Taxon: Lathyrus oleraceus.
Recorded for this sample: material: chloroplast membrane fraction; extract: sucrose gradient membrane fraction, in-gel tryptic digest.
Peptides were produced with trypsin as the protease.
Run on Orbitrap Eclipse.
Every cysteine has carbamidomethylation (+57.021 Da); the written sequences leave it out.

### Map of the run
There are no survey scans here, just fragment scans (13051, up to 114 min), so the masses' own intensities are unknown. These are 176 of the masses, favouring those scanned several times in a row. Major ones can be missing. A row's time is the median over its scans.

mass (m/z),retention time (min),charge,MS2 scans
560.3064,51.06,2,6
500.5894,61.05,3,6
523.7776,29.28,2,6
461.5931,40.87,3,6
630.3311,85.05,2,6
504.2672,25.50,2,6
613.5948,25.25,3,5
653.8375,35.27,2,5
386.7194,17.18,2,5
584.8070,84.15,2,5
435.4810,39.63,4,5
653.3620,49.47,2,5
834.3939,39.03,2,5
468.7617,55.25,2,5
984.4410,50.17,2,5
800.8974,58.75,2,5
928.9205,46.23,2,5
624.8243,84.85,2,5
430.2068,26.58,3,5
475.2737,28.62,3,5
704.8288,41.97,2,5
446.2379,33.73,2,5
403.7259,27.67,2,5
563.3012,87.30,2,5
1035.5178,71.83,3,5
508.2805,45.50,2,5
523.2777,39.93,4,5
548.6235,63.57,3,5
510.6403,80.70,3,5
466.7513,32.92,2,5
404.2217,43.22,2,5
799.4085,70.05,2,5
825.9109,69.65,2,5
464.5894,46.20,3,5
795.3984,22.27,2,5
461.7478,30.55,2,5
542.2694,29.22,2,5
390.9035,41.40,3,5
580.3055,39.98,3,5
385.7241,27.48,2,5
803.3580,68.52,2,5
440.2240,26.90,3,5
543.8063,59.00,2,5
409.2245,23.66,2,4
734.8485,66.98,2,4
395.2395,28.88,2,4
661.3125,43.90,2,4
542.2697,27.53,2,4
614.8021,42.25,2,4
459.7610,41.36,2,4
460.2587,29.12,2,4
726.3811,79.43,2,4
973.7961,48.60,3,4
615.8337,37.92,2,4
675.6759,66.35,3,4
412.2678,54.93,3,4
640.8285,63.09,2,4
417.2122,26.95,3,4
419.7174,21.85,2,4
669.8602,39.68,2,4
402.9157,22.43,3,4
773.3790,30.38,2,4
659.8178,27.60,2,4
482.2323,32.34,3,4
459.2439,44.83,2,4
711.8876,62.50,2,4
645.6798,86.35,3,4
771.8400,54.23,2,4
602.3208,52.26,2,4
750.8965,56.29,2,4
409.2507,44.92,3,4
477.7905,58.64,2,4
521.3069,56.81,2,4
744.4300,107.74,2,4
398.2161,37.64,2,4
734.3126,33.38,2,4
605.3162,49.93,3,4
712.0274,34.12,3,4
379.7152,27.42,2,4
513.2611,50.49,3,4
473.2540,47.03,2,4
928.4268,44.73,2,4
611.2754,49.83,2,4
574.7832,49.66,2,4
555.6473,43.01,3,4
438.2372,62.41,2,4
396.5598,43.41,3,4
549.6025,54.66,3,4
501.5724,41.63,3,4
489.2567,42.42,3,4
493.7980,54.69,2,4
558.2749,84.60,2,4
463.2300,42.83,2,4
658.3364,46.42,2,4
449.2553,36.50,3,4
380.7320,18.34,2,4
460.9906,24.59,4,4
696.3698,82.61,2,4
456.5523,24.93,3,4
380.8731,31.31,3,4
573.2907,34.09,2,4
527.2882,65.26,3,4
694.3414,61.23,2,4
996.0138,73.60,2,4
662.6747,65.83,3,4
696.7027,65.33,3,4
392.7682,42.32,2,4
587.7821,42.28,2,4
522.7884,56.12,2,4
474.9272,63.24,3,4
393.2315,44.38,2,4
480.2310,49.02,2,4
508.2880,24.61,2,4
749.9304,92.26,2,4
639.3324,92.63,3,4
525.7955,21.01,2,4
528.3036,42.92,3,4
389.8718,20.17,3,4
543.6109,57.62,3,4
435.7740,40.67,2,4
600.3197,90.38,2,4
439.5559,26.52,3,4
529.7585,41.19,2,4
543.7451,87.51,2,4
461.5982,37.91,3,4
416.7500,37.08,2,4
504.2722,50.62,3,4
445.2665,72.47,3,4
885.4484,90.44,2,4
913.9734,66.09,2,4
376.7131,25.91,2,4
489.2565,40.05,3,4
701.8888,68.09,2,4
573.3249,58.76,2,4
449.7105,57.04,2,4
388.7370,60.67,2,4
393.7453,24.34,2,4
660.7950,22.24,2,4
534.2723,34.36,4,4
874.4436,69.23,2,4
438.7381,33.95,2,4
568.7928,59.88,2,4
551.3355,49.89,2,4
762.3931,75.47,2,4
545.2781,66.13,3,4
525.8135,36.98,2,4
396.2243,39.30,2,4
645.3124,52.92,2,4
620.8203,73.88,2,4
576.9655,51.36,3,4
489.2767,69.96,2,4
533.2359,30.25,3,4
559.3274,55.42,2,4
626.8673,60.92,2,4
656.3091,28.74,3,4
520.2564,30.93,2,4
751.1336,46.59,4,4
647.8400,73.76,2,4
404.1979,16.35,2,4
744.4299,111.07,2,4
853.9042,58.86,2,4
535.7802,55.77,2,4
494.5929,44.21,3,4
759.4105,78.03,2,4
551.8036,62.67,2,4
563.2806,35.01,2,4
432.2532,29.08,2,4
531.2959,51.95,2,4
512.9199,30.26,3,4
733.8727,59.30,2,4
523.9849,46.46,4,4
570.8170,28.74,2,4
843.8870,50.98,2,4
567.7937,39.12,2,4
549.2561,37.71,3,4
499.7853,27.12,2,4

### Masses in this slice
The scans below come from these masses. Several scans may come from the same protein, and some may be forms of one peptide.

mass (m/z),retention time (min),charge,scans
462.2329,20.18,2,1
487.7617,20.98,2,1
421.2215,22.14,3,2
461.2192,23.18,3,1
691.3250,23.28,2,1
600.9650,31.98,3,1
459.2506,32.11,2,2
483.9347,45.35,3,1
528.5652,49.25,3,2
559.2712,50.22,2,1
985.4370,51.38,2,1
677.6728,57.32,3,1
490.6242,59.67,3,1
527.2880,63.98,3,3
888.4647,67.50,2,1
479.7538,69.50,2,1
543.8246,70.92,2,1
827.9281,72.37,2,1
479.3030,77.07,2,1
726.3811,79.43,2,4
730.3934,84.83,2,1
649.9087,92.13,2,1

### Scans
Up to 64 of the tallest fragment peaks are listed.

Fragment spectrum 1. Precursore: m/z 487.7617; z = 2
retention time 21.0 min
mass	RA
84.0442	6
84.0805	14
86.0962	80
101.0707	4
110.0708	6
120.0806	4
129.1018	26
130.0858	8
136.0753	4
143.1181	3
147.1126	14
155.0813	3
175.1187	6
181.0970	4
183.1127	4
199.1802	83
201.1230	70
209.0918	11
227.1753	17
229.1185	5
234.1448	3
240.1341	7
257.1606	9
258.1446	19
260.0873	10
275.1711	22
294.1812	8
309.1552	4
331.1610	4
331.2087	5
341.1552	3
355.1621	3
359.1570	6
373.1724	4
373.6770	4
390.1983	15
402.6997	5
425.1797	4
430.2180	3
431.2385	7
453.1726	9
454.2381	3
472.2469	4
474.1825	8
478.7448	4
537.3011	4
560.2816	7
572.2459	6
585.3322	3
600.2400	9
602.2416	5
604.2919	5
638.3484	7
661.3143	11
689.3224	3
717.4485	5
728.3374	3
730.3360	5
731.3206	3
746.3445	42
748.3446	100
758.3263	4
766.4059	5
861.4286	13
Peptide: LLSGDVDQK (prob. 0.99)
From: Calreticulin (KIW84_064128, A0A9D4WAS3)
Labelled peaks:
147.1126,y1
275.1711,y2
390.1983,y3
604.2919,y5
661.3143,y6
331.1610,y6²⁺
748.3446,y7
861.4286,y8
227.1753,b2
129.1018,y1-H2O
130.0858,y1-NH3
257.1606,y2-H2O
258.1446,y2-NH3
373.1724,y3-NH3
730.3360,y7-H2O
731.3206,y7-NH3
199.1802,a2
183.1127,internal-LS-H2O
201.1230,internal-LS
260.0873,internal-SGD
359.1570,internal-SGDV
84.0442,imm Q-NH3
84.0805,imm K-NH3
86.0962,imm L/I
101.0707,imm Q

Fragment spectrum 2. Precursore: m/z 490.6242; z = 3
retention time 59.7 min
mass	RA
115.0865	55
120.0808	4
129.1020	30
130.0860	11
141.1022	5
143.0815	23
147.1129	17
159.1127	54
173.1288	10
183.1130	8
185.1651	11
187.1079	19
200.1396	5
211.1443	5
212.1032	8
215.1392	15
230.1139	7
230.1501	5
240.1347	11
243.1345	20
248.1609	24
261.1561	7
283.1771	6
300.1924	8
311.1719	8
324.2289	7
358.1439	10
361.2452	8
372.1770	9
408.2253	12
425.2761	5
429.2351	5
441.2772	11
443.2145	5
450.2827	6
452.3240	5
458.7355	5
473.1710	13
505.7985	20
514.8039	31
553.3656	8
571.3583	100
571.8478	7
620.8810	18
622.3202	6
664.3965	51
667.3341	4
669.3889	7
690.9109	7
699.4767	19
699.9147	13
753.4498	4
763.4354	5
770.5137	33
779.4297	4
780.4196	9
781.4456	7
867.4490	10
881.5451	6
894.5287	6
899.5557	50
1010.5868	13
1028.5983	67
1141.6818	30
Peptide: AASVIEEAKPLLTK (prob. 0.99)
From: Protein TRIGALACTOSYLDIACYLGLYCEROL 2 (KIW84_055277, A0A9D4WXR6)
Labelled peaks:
147.1129,y1
248.1609,y2
361.2452,y3
699.4767,y6
770.5137,y7
899.5557,y8
450.2827,y8²⁺
1028.5983,y9
514.8039,y9²⁺
1141.6818,y10
620.8810,y11²⁺
664.3965,y12²⁺
699.9147,y13²⁺
143.0815,b2
230.1139,b3
129.1020,y1-H2O
130.0860,y1-NH3
230.1501,y2-H2O
881.5451,y8-H2O
441.2772,y8-H2O²⁺
1010.5868,y9-H2O
505.7985,y9-H2O²⁺
690.9109,y13-H2O²⁺
212.1032,b3-H2O
311.1719,b4-H2O
115.0865,a2
159.1127,internal-SV-CO
187.1079,internal-SV
200.1396,internal-AK
211.1443,internal-PL
215.1392,internal-LT
243.1345,internal-IE
300.1924,internal-SVI
324.2289,internal-PLL
372.1770,internal-IEE
425.2761,internal-PLLT
429.2351,internal-SVIE
443.2145,internal-IEEA
452.3240,internal-KPLL

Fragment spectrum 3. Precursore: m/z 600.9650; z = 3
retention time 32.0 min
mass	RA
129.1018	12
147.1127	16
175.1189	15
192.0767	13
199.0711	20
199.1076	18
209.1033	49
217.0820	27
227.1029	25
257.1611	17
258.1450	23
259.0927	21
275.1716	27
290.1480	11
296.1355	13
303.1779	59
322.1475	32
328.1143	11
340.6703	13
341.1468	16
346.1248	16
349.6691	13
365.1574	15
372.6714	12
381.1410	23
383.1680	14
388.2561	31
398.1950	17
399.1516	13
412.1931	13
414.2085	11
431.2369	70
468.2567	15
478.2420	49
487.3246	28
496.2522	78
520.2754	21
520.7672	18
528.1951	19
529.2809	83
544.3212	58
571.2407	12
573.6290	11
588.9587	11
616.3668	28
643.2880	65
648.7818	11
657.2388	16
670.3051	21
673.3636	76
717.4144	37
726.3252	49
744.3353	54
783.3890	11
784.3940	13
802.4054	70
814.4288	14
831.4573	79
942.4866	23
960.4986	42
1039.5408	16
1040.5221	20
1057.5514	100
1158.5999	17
Peptide: AHSSIM[Oxidation]TPENTEVIQK (prob. 0.99)
From: Protein TRIGALACTOSYLDIACYLGLYCEROL 2 (KIW84_055277, A0A9D4WXR6)
Labelled peaks:
147.1127,y1
275.1716,y2
388.2561,y3
487.3246,y4
616.3668,y5
717.4144,y6
831.4573,y7
960.4986,y8
1057.5514,y9
529.2809,y9²⁺
1158.5999,y10
209.1033,b2
296.1355,b3
383.1680,b4
496.2522,b5
643.2880,b6
322.1475,b6²⁺
744.3353,b7
372.6714,b7²⁺
129.1018,y1-H2O
257.1611,y2-H2O
258.1450,y2-NH3
814.4288,y7-NH3
942.4866,y8-H2O
1039.5408,y9-H2O
1040.5221,y9-NH3
520.2754,y9-H2O²⁺
520.7672,y9-NH3²⁺
365.1574,b4-H2O
478.2420,b5-H2O
726.3252,b7-H2O
412.1931,b8-H2O²⁺
648.7818,b12-H2O²⁺
468.2567,a5
199.1076,internal-TP
227.1029,internal-PE
341.1468,internal-PEN
670.3051,internal-PENTEV

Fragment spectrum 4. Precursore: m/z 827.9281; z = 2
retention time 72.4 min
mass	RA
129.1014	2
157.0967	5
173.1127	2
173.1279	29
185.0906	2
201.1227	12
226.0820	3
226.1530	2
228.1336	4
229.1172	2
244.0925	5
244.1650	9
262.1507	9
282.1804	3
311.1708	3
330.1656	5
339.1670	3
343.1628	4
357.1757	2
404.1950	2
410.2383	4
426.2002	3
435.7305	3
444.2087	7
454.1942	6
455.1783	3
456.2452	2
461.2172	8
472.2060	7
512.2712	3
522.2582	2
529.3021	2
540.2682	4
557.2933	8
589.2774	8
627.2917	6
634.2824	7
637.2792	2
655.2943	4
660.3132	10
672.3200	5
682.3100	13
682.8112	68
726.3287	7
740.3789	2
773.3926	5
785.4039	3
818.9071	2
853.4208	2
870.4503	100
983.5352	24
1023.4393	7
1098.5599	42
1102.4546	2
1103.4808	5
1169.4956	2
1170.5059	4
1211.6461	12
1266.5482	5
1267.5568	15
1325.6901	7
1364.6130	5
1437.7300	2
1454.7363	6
Peptide: TVENLDLPLAQGCPK (prob. 0.99)
From: Peptide deformylase (KIW84_077053, A0A9D4VZQ5)
Labelled peaks:
244.1650,y2
404.1950,y3
461.2172,y4
589.2774,y5
660.3132,y6
773.3926,y7
870.4503,y8
435.7305,y8²⁺
983.5352,y9
1098.5599,y10
1211.6461,y11
1325.6901,y12
1454.7363,y13
201.1227,b2
330.1656,b3
444.2087,b4
557.2933,b5
672.3200,b6
785.4039,b7
129.1014,y1-H2O
226.1530,y2-H2O
853.4208,y8-NH3
426.2002,b4-H2O
540.2682,b5-NH3
655.2943,b6-NH3
173.1279,a2
529.3021,a5
226.0820,internal-EN-H2O
228.1336,internal-NL
229.1172,internal-VE
244.0925,internal-EN
282.1804,internal-PLA
339.1670,internal-ENL-H2O
343.1628,internal-VEN
357.1757,internal-ENL
410.2383,internal-PLAQ
456.2452,internal-VENL
472.2060,internal-ENLD
627.2917,internal-PLAQGC

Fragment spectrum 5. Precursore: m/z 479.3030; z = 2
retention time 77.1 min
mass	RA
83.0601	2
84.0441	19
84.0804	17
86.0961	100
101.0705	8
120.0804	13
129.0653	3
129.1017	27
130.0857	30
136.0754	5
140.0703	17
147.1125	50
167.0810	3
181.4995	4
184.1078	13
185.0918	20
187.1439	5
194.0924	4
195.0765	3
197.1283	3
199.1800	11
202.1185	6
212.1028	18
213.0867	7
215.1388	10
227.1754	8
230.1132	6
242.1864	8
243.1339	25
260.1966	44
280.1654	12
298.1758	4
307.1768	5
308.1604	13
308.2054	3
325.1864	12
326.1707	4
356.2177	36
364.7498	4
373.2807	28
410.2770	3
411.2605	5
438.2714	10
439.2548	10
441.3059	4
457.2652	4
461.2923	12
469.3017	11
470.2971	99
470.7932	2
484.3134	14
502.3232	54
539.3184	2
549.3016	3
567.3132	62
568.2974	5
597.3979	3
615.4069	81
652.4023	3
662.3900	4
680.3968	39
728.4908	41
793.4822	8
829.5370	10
Peptide: QTILEILK (prob. 0.99)
From: Sodium/metabolite cotransporter bass5 (KIW84_025278, A0A9D5BAI1)
Labelled peaks:
147.1125,y1
260.1966,y2
373.2807,y3
502.3232,y4
615.4069,y5
308.2054,y5²⁺
728.4908,y6
364.7498,y6²⁺
829.5370,y7
230.1132,b2
129.1017,y1-H2O
130.0857,y1-NH3
242.1864,y2-H2O
484.3134,y4-H2O
597.3979,y5-H2O
212.1028,b2-H2O
213.0867,b2-NH3
325.1864,b3-H2O
326.1707,b3-NH3
438.2714,b4-H2O
439.2548,b4-NH3
567.3132,b5-H2O
568.2974,b5-NH3
680.3968,b6-H2O
793.4822,b7-H2O
101.0705,a1
202.1185,a2
470.2971,precursor-H2O²⁺
470.7932,precursor-NH3²⁺
187.1439,internal-TI-CO
197.1283,internal-TI-H2O
199.1800,internal-IL-CO
215.1388,internal-TI
227.1754,internal-IL
243.1339,internal-LE
356.2177,internal-ILE
457.2652,internal-TILE
469.3017,internal-ILEI
84.0441,imm E-H2O
84.0804,imm K-NH3
86.0961,imm L/I

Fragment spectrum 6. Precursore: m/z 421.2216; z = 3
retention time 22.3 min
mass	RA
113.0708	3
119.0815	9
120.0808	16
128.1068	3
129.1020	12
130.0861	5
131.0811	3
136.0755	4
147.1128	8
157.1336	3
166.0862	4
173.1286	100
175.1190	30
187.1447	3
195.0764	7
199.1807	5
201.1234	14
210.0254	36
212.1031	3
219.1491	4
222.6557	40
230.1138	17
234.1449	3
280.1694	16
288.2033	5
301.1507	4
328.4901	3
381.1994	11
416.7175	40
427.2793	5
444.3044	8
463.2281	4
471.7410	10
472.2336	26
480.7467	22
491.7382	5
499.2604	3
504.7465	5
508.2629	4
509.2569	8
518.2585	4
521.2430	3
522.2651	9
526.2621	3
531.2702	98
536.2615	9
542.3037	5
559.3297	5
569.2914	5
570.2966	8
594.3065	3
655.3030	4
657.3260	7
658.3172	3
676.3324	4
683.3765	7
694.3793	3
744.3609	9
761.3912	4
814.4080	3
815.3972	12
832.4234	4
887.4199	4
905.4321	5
Peptide: SLTQASDDLRR (prob. 0.99)
From: Protein TRIGALACTOSYLDIACYLGLYCEROL 2 (KIW84_055277, A0A9D4WXR6)
Labelled peaks:
175.1190,y1
444.3044,y3
222.6557,y3²⁺
559.3297,y4
280.1694,y4²⁺
761.3912,y6
381.1994,y6²⁺
832.4234,y7
416.7175,y7²⁺
480.7467,y8²⁺
531.2702,y9²⁺
201.1234,b2
427.2793,y3-NH3
542.3037,y4-NH3
657.3260,y5-NH3
744.3609,y6-NH3
815.3972,y7-NH3
471.7410,y8-H2O²⁺
472.2336,y8-NH3²⁺
522.2651,y9-H2O²⁺
173.1286,a2
212.1031,internal-TQ-H2O
230.1138,internal-TQ
301.1507,internal-TQA

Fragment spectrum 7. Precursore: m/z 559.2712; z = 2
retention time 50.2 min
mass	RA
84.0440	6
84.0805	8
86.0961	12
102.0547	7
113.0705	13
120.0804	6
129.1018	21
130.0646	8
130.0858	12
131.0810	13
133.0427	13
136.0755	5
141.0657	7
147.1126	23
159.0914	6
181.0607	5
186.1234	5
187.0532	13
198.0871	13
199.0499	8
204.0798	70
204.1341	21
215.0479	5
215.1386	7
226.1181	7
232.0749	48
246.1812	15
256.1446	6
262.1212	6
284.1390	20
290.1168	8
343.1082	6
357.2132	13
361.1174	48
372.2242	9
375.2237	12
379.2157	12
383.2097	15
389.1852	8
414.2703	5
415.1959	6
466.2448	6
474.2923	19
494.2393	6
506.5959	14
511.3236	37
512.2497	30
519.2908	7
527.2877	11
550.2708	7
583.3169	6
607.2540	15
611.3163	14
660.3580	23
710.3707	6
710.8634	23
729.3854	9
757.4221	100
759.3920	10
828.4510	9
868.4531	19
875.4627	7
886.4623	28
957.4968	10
Peptide: CAEPWVEVK (prob. 0.99)
From: PsbP domain-containing protein 6 (KIW84_032724, A0A9D4XYQ7)
Labelled peaks:
147.1126,y1
246.1812,y2
375.2237,y3
474.2923,y4
757.4221,y6
379.2157,y6²⁺
886.4623,y7
957.4968,y8
232.0749,b2
361.1174,b3
129.1018,y1-H2O
130.0858,y1-NH3
357.2132,y3-H2O
868.4531,y7-H2O
343.1082,b3-H2O
133.0427,a1
204.0798,a2
550.2708,precursor-H2O²⁺
256.1446,internal-PW-CO
284.1390,internal-PW
383.2097,internal-PWV
415.1959,internal-WVE
512.2497,internal-EPWV
611.3163,internal-PWVEV
84.0440,imm E-H2O
84.0805,imm K-NH3
102.0547,imm E
159.0914,imm W

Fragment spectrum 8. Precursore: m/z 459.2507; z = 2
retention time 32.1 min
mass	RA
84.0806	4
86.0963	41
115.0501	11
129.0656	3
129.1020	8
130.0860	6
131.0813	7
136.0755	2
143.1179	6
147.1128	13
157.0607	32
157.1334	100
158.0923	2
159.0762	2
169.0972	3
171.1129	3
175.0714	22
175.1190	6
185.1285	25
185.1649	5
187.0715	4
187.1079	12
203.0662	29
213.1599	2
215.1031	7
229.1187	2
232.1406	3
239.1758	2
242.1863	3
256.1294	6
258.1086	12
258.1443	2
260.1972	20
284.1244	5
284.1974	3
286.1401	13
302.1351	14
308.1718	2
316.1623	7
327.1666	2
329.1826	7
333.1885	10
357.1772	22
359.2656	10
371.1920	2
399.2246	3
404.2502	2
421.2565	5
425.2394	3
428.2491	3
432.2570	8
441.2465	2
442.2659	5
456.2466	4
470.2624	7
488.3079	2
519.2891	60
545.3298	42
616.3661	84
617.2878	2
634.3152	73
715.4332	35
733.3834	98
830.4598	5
Peptide: SDVAGEVLK (prob. 0.99)
From: Lipoyl-binding domain-containing protein (KIW84_053832, A0A9D5ADS7)
Labelled peaks:
147.1128,y1
260.1972,y2
359.2656,y3
488.3079,y4
545.3298,y5
616.3661,y6
715.4332,y7
830.4598,y8
203.0662,b2
302.1351,b3
129.1020,y1-H2O
130.0860,y1-NH3
242.1863,y2-H2O
284.1244,b3-H2O
175.0714,a2
258.1086,internal-AGE
286.1401,internal-DVA
357.1772,internal-VAGE
399.2246,internal-GEVL
84.0806,imm K-NH3
86.0963,imm L/I

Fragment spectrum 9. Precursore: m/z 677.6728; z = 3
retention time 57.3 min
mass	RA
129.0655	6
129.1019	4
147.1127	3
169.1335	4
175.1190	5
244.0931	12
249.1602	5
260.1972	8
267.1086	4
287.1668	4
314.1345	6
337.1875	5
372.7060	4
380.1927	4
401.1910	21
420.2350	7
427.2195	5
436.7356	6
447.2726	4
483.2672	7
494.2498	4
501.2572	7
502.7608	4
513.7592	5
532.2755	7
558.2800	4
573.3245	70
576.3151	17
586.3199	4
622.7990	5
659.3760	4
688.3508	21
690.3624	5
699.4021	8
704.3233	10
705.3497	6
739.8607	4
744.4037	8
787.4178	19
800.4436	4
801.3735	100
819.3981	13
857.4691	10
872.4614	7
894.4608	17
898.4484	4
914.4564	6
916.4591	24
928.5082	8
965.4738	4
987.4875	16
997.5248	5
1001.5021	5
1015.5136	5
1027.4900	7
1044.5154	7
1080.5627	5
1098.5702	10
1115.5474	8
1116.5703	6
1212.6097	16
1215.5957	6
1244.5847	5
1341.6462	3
Peptide: AGDPVLHEPAQEVDPSEIK (prob. 0.99)
From: Peptide deformylase (KIW84_077053, A0A9D4VZQ5)
Labelled peaks:
147.1127,y1
260.1972,y2
573.3245,y5
287.1668,y5²⁺
688.3508,y6
787.4178,y7
1044.5154,y9
1212.6097,y11
1341.6462,y12
739.8607,y13²⁺
894.4608,y16²⁺
129.0655,b2
244.0931,b3
690.3624,b7
819.3981,b8
916.4591,b9
987.4875,b10
494.2498,b10²⁺
1115.5474,b11
558.2800,b11²⁺
1244.5847,b12
622.7990,b12²⁺
129.1019,y1-H2O
1027.4900,y9-NH3
513.7592,y9-H2O²⁺
898.4484,b9-H2O
267.1086,internal-HE
314.1345,internal-PSE
380.1927,internal-LHE
427.2195,internal-PSEI
447.2726,internal-PVLH
576.3151,internal-PVLHE

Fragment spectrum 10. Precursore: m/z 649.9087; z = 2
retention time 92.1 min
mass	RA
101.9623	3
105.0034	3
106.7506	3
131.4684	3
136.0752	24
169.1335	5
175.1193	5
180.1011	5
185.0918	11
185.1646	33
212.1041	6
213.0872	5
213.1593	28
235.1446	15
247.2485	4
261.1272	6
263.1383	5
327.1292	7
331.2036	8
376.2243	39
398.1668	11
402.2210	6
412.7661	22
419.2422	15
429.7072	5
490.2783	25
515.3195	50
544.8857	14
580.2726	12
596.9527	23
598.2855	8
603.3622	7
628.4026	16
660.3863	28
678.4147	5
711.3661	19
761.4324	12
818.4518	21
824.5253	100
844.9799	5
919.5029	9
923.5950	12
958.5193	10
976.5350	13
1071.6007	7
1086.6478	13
Peptide: LVYVPVLPGLTK (prob. 0.90)
From: Alpha/beta hydrolase domain-containing protein wav2 (KIW84_040619, A0A9D4XAI6)
Labelled peaks:
515.3195,y5
628.4026,y6
824.5253,y8
412.7661,y8²⁺
923.5950,y9
1086.6478,y10
213.1593,b2
376.2243,b3
185.1646,a2
235.1446,internal-VY-CO
263.1383,internal-VY
136.0752,imm Y
Probable co-eluting peptide: DPNATVIM[Oxidation]LGTGTGIAPFR [z=3] - y1 175.1193, b2 213.0872, b3 327.1292, b4 398.1668, y3 419.2422, y4 490.2783, b6 598.2855, y5 603.3622, y6 660.3863, b7 711.3661, y7 761.4324, y8 818.4518, y9 919.5029

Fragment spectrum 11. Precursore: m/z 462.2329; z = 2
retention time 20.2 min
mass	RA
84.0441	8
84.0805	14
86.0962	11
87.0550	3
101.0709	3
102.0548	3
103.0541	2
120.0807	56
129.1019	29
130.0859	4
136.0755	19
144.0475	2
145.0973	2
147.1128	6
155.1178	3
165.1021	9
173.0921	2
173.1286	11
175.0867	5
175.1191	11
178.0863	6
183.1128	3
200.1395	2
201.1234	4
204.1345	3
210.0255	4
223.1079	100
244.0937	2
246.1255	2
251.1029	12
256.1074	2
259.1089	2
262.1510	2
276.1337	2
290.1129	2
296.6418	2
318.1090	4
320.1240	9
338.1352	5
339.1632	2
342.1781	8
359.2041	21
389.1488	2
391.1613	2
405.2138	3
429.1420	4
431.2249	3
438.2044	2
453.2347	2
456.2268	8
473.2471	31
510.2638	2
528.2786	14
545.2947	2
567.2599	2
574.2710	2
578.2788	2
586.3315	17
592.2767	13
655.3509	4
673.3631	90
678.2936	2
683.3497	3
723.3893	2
Peptide: SYSINPSR (prob. 0.99)
From: Alpha/beta hydrolase domain-containing protein wav2 (KIW84_040619, A0A9D4XAI6)
Labelled peaks:
175.1191,y1
262.1510,y2
359.2041,y3
473.2471,y4
586.3315,y5
673.3631,y6
251.1029,b2
338.1352,b3
342.1781,y3-NH3
655.3509,y6-H2O
320.1240,b3-H2O
223.1079,a2
173.1286,internal-SI-CO
183.1128,internal-SI-H2O
201.1234,internal-SI
86.0962,imm L/I
87.0550,imm N
136.0755,imm Y

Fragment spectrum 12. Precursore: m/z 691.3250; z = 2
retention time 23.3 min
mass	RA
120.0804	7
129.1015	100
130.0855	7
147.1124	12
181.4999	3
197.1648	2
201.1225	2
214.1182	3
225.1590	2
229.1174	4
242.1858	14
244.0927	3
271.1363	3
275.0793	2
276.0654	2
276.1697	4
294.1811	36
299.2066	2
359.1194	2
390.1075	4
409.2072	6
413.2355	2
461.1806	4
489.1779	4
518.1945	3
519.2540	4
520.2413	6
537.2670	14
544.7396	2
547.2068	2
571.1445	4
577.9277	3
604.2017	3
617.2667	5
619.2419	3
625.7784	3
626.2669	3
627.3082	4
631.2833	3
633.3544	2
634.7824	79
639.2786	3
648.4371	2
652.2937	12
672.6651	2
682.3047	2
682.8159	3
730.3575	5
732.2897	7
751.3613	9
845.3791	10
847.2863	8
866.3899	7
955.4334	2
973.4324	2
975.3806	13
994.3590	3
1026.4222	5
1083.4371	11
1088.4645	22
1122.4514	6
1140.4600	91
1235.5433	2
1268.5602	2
Peptide: IKGGCDVDQDFK (prob. 0.99)
From: Outer envelope pore protein 21, chloroplastic (OEP21, Q9SM57)
Labelled peaks:
147.1124,y1
294.1811,y2
409.2072,y3
537.2670,y4
652.2937,y5
751.3613,y6
866.3899,y7
1026.4222,y8
1083.4371,y9
1140.4600,y10
1268.5602,y11
634.7824,y11²⁺
242.1858,b2
299.2066,b3
631.2833,b6
730.3575,b7
845.3791,b8
973.4324,b9
1088.4645,b10
544.7396,b10²⁺
1235.5433,b11
129.1015,y1-H2O
130.0855,y1-NH3
276.1697,y2-H2O
519.2540,y4-H2O
520.2413,y4-NH3
1122.4514,y10-H2O
625.7784,y11-H2O²⁺
626.2669,y11-NH3²⁺
225.1590,b2-NH3
955.4334,b9-H2O
682.8159,precursor-NH3²⁺
244.0927,internal-DQ
275.0793,internal-GGC
276.0654,internal-CD
359.1194,internal-DQD
390.1075,internal-GGCD
120.0804,imm F

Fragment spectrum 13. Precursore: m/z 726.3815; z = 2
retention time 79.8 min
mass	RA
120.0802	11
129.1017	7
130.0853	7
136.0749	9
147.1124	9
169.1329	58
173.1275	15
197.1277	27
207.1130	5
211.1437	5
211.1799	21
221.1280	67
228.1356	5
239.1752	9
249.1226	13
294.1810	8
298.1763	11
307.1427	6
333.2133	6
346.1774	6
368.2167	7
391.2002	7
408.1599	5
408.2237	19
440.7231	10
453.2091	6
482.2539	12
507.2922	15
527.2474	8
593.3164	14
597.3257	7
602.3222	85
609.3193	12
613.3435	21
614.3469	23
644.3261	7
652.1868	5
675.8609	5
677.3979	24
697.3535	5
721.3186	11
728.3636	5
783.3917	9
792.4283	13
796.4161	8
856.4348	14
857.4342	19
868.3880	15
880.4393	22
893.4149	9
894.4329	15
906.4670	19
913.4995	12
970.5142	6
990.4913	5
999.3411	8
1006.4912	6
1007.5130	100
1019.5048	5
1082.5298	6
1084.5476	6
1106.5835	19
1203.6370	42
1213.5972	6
Peptide: TFPVTNDGLVNFK (prob. 0.99)
From: Outer envelope pore protein 21, chloroplastic (OEP21, Q9SM57)
Labelled peaks:
147.1124,y1
294.1810,y2
408.2237,y3
507.2922,y4
677.3979,y6
792.4283,y7
906.4670,y8
1007.5130,y9
1106.5835,y10
1203.6370,y11
602.3222,y11²⁺
675.8609,y12²⁺
249.1226,b2
346.1774,b3
129.1017,y1-H2O
130.0853,y1-NH3
391.2002,y3-NH3
990.4913,y9-NH3
593.3164,y11-H2O²⁺
221.1280,a2
169.1329,internal-PV-CO
197.1277,internal-PV
298.1763,internal-PVT
527.2474,internal-PVTND
120.0802,imm F

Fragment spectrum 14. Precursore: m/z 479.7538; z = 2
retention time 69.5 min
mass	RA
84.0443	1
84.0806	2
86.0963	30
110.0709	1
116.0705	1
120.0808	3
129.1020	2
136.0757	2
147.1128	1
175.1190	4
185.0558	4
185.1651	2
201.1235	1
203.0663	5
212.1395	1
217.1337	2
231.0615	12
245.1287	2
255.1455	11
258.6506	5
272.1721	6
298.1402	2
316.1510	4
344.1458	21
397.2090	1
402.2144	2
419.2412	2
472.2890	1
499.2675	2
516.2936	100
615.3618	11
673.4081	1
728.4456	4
Peptide: DDLVPFPR (prob. 0.99)
From: Mitochondrial Rho GTPase (KIW84_061693, A0A9D4W4X0)
Labelled peaks:
175.1190,y1
272.1721,y2
419.2412,y3
516.2936,y4
258.6506,y4²⁺
615.3618,y5
728.4456,y6
231.0615,b2
344.1458,b3
255.1455,y2-NH3
402.2144,y3-NH3
499.2675,y4-NH3
203.0663,a2
316.1510,a3
217.1337,internal-PF-CO
245.1287,internal-PF
86.0963,imm L/I
120.0808,imm F

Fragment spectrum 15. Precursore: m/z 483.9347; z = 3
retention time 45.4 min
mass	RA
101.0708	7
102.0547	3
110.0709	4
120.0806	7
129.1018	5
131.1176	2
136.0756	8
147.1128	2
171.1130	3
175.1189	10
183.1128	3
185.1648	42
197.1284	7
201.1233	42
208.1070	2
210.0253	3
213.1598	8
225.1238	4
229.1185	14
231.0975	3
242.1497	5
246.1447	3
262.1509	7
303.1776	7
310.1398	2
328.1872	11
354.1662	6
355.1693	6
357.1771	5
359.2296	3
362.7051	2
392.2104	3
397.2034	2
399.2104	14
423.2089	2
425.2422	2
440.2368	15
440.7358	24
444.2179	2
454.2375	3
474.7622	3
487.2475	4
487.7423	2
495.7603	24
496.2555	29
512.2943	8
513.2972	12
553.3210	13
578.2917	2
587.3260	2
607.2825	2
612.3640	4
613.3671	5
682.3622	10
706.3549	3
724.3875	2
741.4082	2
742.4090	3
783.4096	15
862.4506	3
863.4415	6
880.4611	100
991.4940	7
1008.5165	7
Peptide: unassigned
Several fragments fit a peptide of similar m/z: VLDIQPTEIHQR [z=3] - y1 175.1189, b2 213.1598, y2 303.1776, b3 328.1872, y3 440.2368, y4 553.3210, y5 682.3622, y6 783.4096, y7 880.4611, y8 1008.5165

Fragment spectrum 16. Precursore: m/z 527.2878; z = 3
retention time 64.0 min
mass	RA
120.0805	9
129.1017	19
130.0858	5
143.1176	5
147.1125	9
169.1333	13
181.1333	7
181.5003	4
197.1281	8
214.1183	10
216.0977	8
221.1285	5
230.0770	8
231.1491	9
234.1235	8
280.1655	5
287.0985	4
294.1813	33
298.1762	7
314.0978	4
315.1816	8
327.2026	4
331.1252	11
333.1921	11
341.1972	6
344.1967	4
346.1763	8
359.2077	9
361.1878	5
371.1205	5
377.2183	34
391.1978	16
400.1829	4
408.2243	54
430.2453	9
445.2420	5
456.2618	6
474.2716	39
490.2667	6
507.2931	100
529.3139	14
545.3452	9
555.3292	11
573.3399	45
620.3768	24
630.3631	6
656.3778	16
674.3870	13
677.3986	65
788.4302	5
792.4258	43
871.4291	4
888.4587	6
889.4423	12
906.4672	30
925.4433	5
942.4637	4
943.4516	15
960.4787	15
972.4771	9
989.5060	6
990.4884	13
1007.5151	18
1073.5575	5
Relative to scan 13, this peptide measures about 128.09 Da heavier. Recurring here: scan 13's y1, y2, y3, y4, y6, y7, y8 and y9. Moved by the same mass: scan 13's b2 to 377.2183 (b3 here), b3 to 474.2716 (b4 here).
Peptide: KTFPVTNDGLVNFK (prob. 0.99)
From: Outer envelope pore protein 21, chloroplastic (OEP21, Q9SM57)
Labelled peaks:
147.1125,y1
294.1813,y2
408.2243,y3
507.2931,y4
620.3768,y5
677.3986,y6
792.4258,y7
906.4672,y8
1007.5151,y9
377.2183,b3
474.2716,b4
573.3399,b5
674.3870,b6
788.4302,b7
960.4787,b9
1073.5575,b10
129.1017,y1-H2O
130.0858,y1-NH3
391.1978,y3-NH3
490.2667,y4-NH3
888.4587,y8-H2O
889.4423,y8-NH3
989.5060,y9-H2O
990.4884,y9-NH3
359.2077,b3-H2O
456.2618,b4-H2O
555.3292,b5-H2O
656.3778,b6-H2O
942.4637,b9-H2O
943.4516,b9-NH3
545.3452,a5
169.1333,internal-PV-CO
197.1281,internal-PV
214.1183,internal-VN
216.0977,internal-TN
230.0770,internal-ND
280.1655,internal-PVT-H2O
287.0985,internal-NDG
298.1762,internal-PVT
327.2026,internal-LVN
331.1252,internal-TND
344.1967,internal-FPV
346.1763,internal-TFP
361.1878,internal-VNF
400.1829,internal-NDGL
445.2420,internal-TFPV
120.0805,imm F

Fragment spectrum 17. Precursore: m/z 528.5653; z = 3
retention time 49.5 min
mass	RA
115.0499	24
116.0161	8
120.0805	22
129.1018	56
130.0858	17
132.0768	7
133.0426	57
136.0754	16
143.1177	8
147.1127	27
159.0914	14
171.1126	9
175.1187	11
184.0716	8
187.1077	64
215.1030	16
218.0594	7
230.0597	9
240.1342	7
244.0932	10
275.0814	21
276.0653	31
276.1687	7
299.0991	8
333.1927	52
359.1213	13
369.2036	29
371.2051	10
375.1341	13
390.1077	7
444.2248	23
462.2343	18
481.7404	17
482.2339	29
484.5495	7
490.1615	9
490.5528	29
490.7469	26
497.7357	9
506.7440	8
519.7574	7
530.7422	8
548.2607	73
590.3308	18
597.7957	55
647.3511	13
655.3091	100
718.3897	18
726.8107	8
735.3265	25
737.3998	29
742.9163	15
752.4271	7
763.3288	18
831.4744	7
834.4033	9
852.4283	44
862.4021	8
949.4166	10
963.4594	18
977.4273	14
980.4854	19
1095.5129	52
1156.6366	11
Peptide: GGCDVDQDFKEWK (prob. 0.99)
From: Outer envelope pore protein 21, chloroplastic (OEP21, Q9SM57)
Labelled peaks:
147.1127,y1
333.1927,y2
462.2343,y3
590.3308,y4
737.3998,y5
369.2036,y5²⁺
852.4283,y6
980.4854,y7
490.7469,y7²⁺
1095.5129,y8
548.2607,y8²⁺
597.7957,y9²⁺
655.3091,y10²⁺
735.3265,y11²⁺
490.5528,y11³⁺
115.0499,b2
275.0814,b3
390.1077,b4
129.1018,y1-H2O
130.0858,y1-NH3
444.2248,y3-H2O
963.4594,y7-NH3
481.7404,y7-H2O²⁺
482.2339,y7-NH3²⁺
726.8107,y11-NH3²⁺
187.1077,internal-DV-CO
215.1030,internal-DV
218.0594,internal-GC
244.0932,internal-DQ
276.0653,internal-CD
276.1687,internal-FK
359.1213,internal-DQD
375.1341,internal-CDV
490.1615,internal-CDVD
120.0805,imm F
133.0426,imm C(cam)
159.0914,imm W

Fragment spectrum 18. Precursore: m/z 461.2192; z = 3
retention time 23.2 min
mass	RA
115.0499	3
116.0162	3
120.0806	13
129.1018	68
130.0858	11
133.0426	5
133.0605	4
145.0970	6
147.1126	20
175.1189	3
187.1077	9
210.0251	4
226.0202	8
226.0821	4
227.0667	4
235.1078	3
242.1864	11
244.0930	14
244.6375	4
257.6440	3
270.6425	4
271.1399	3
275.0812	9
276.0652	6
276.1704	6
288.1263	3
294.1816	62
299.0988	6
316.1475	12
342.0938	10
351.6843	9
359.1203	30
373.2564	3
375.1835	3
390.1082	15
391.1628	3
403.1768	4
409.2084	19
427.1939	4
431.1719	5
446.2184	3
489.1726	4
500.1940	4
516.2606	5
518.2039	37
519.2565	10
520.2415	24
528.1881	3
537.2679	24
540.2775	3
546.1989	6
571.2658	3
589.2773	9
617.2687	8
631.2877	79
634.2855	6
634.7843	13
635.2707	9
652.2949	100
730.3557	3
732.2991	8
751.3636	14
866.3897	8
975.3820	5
Same neutral mass as scan 12, at another charge and at about the same time. Recurring here: scan 12's y1, y2, y3, y4, y5, y6, y7 and y11²⁺.
Peptide: IKGGCDVDQDFK (prob. 0.99)
From: Outer envelope pore protein 21, chloroplastic (OEP21, Q9SM57)
Labelled peaks:
147.1126,y1
294.1816,y2
409.2084,y3
537.2679,y4
652.2949,y5
751.3636,y6
866.3897,y7
634.7843,y11²⁺
242.1864,b2
516.2606,b5
631.2877,b6
316.1475,b6²⁺
730.3557,b7
129.1018,y1-H2O
130.0858,y1-NH3
276.1704,y2-H2O
519.2565,y4-H2O
520.2415,y4-NH3
634.2855,y5-H2O
635.2707,y5-NH3
115.0499,internal-GG
244.0930,internal-DQ
275.0812,internal-GGC
276.0652,internal-CD
359.1203,internal-DQD
390.1082,internal-GGCD
391.1628,internal-QDF
403.1768,internal-KGGC
120.0806,imm F
133.0426,imm C(cam)

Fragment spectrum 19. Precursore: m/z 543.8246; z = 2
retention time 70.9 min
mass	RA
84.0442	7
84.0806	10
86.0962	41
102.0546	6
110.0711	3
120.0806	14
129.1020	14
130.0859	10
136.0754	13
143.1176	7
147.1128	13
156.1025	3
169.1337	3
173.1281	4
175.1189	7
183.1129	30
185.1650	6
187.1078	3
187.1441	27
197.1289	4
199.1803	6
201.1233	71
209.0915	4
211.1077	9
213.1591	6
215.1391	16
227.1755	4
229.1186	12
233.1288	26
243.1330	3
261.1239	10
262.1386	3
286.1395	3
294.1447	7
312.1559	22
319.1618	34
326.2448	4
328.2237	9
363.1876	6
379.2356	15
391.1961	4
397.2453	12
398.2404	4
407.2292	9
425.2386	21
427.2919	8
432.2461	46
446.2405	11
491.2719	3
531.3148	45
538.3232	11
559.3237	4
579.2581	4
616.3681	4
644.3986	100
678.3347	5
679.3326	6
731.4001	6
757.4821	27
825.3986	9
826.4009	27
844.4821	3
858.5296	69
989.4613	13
Peptide: EVTILVIGDK (prob. 0.99)
From: Mitochondrial Rho GTPase (KIW84_061693, A0A9D4W4X0)
Labelled peaks:
147.1128,y1
262.1386,y2
319.1618,y3
432.2461,y4
531.3148,y5
644.3986,y6
757.4821,y7
858.5296,y8
229.1186,b2
129.1020,y1-H2O
130.0859,y1-NH3
211.1077,b2-H2O
312.1559,b3-H2O
425.2386,b4-H2O
538.3232,b5-H2O
102.0546,a1
201.1233,a2
185.1650,internal-LV-CO
187.1441,internal-TI-CO
197.1289,internal-TI-H2O
199.1803,internal-IL-CO
213.1591,internal-LV
215.1391,internal-TI
227.1755,internal-IL
286.1395,internal-IGD
326.2448,internal-ILV
328.2237,internal-TIL
427.2919,internal-VTIL
84.0442,imm E-H2O
84.0806,imm K-NH3
86.0962,imm L/I

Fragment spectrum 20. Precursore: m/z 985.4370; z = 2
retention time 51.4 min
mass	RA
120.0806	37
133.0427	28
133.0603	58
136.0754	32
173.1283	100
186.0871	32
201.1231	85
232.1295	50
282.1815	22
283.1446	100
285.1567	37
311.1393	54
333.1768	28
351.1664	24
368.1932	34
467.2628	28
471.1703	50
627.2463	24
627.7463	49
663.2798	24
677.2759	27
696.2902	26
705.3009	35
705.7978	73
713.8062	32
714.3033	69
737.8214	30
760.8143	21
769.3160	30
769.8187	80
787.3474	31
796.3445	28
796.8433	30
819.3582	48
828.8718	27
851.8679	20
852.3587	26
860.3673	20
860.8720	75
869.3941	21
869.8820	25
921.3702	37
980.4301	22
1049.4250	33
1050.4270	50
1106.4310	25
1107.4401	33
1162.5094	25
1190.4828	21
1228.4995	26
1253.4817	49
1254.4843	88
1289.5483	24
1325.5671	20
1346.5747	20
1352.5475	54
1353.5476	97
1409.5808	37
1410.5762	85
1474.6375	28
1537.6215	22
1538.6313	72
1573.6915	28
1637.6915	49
Peptide: no confident match

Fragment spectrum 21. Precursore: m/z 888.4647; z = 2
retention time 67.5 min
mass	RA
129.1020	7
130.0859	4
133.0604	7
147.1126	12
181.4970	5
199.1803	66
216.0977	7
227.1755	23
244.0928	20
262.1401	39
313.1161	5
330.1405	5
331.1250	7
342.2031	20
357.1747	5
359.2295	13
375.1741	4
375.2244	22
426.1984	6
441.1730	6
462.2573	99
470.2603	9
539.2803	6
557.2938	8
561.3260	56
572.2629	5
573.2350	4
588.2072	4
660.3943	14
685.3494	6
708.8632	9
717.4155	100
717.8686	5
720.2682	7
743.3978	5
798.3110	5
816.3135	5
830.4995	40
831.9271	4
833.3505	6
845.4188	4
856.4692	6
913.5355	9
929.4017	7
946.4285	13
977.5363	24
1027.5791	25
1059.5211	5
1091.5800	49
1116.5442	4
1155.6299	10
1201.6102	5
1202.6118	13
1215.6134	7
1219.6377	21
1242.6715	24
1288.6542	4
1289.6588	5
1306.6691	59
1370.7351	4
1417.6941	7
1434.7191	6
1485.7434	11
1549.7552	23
Peptide: LIDQSQNM[Oxidation]IGVVSLDK (prob. 0.99)
From: Translation initiation factor IF-3 (KIW84_040294, A0A9D5APJ7)
Labelled peaks:
147.1126,y1
262.1401,y2
375.2244,y3
462.2573,y4
561.3260,y5
660.3943,y6
717.4155,y7
830.4995,y8
977.5363,y9
1091.5800,y10
1219.6377,y11
1306.6691,y12
1434.7191,y13
717.8686,y13²⁺
1549.7552,y14
831.9271,y15²⁺
227.1755,b2
342.2031,b3
470.2603,b4
557.2938,b5
685.3494,b6
946.4285,b8
1059.5211,b9
1116.5442,b10
1215.6134,b11
129.1020,y1-H2O
130.0859,y1-NH3
913.5355,y9-CH4SO
1027.5791,y10-CH4SO
1202.6118,y11-NH3
1242.6715,y12-CH4SO
1288.6542,y12-H2O
1370.7351,y13-CH4SO
1417.6941,y13-NH3
708.8632,y13-H2O²⁺
539.2803,b5-H2O
929.4017,b8-NH3
199.1803,a2
856.4692,precursor-CH4SO²⁺
216.0977,internal-QS
244.0928,internal-DQ
313.1161,internal-DQS-H2O
330.1405,internal-SQN
331.1250,internal-DQS
357.1747,internal-IDQ
1289.6588,y12-H2O 13C

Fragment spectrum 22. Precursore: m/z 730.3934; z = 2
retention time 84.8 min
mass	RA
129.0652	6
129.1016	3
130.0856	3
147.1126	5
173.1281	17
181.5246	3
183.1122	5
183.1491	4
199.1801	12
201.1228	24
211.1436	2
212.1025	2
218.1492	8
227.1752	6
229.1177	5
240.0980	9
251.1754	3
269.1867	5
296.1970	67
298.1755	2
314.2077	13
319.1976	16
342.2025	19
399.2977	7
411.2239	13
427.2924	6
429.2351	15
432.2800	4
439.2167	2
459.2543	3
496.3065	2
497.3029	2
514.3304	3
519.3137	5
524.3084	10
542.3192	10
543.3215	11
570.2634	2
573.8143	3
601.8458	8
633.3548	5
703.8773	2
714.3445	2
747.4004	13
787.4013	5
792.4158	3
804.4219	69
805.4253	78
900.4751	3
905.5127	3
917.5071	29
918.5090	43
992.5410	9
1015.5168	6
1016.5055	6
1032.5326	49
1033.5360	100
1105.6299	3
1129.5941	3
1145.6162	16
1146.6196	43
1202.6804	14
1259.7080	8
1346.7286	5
Peptide: none found
Several fragments fit a peptide of similar m/z: LSLLDIGNNSLTAK [z=2] - y1 147.1126, b2 201.1228, y2 218.1492, b3 314.2077, y3 319.1976, b4 427.2924, y4 432.2800, y5 519.3137, b5 542.3192, y6 633.3548, y7 747.4004, y8 804.4219, y9 917.5071, y10 1032.5326, y11 1145.6162

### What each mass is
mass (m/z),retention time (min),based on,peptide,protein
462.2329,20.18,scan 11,SYSINPSR,Alpha/beta hydrolase domain-containing protein wav2 (A0A9D4XAI6)
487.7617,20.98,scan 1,LLSGDVDQK,Calreticulin (A0A9D4WAS3)
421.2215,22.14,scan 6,SLTQASDDLRR,Protein TRIGALACTOSYLDIACYLGLYCEROL 2 (A0A9D4WXR6)
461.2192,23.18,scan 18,IKGGCDVDQDFK,OEP21
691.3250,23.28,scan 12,IKGGCDVDQDFK,OEP21
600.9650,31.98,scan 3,AHSSIM[Oxidation]TPENTEVIQK,Protein TRIGALACTOSYLDIACYLGLYCEROL 2 (A0A9D4WXR6)
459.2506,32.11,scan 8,SDVAGEVLK,Lipoyl-binding domain-containing protein (A0A9D5ADS7)
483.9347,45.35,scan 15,no label,-
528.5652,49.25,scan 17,GGCDVDQDFKEWK,OEP21
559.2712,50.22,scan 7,CAEPWVEVK,PsbP domain-containing protein 6 (A0A9D4XYQ7)
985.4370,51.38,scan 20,no label,-
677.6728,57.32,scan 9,AGDPVLHEPAQEVDPSEIK,Peptide deformylase (A0A9D4VZQ5)
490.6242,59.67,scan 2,AASVIEEAKPLLTK,Protein TRIGALACTOSYLDIACYLGLYCEROL 2 (A0A9D4WXR6)
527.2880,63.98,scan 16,KTFPVTNDGLVNFK,OEP21
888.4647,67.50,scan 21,LIDQSQNM[Oxidation]IGVVSLDK,Translation initiation factor IF-3 (A0A9D5APJ7)
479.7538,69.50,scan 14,DDLVPFPR,Mitochondrial Rho GTPase (A0A9D4W4X0)
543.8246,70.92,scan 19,EVTILVIGDK,Mitochondrial Rho GTPase (A0A9D4W4X0)
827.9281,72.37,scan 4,TVENLDLPLAQGCPK,Peptide deformylase (A0A9D4VZQ5)
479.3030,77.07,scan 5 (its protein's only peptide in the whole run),QTILEILK,Sodium/metabolite cotransporter bass5 (A0A9D5BAI1) (rests on one peptide)
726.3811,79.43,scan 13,TFPVTNDGLVNFK,OEP21
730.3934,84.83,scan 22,no label,-
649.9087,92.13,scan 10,LVYVPVLPGLTK,Alpha/beta hydrolase domain-containing protein wav2 (A0A9D4XAI6)

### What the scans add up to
- Scans 2, 3 and 6: 3 peptides of Protein TRIGALACTOSYLDIACYLGLYCEROL 2 (KIW84_055277, A0A9D4WXR6). These scans cover residues 254-267 and 297-323 of its 366 residues.
- Scans 4 and 9: 2 peptides of Peptide deformylase (KIW84_077053, A0A9D4VZQ5). These scans cover residues 78-96 and 243-257 of its 261 residues.
- Scans 10 and 11: 2 peptides of Alpha/beta hydrolase domain-containing protein wav2 (KIW84_040619, A0A9D4XAI6). These scans cover residues 30-49 of its 319 residues.
- Scans 12, 13, 16, 17 and 18: 4 peptides of Outer envelope pore protein 21, chloroplastic (OEP21, Q9SM57). These scans cover residues 91-119 of its 177 residues.
- Scans 14 and 19: 2 peptides of Mitochondrial Rho GTPase (KIW84_061693, A0A9D4W4X0). These scans cover residues 13-22 and 543-550 of its 640 residues.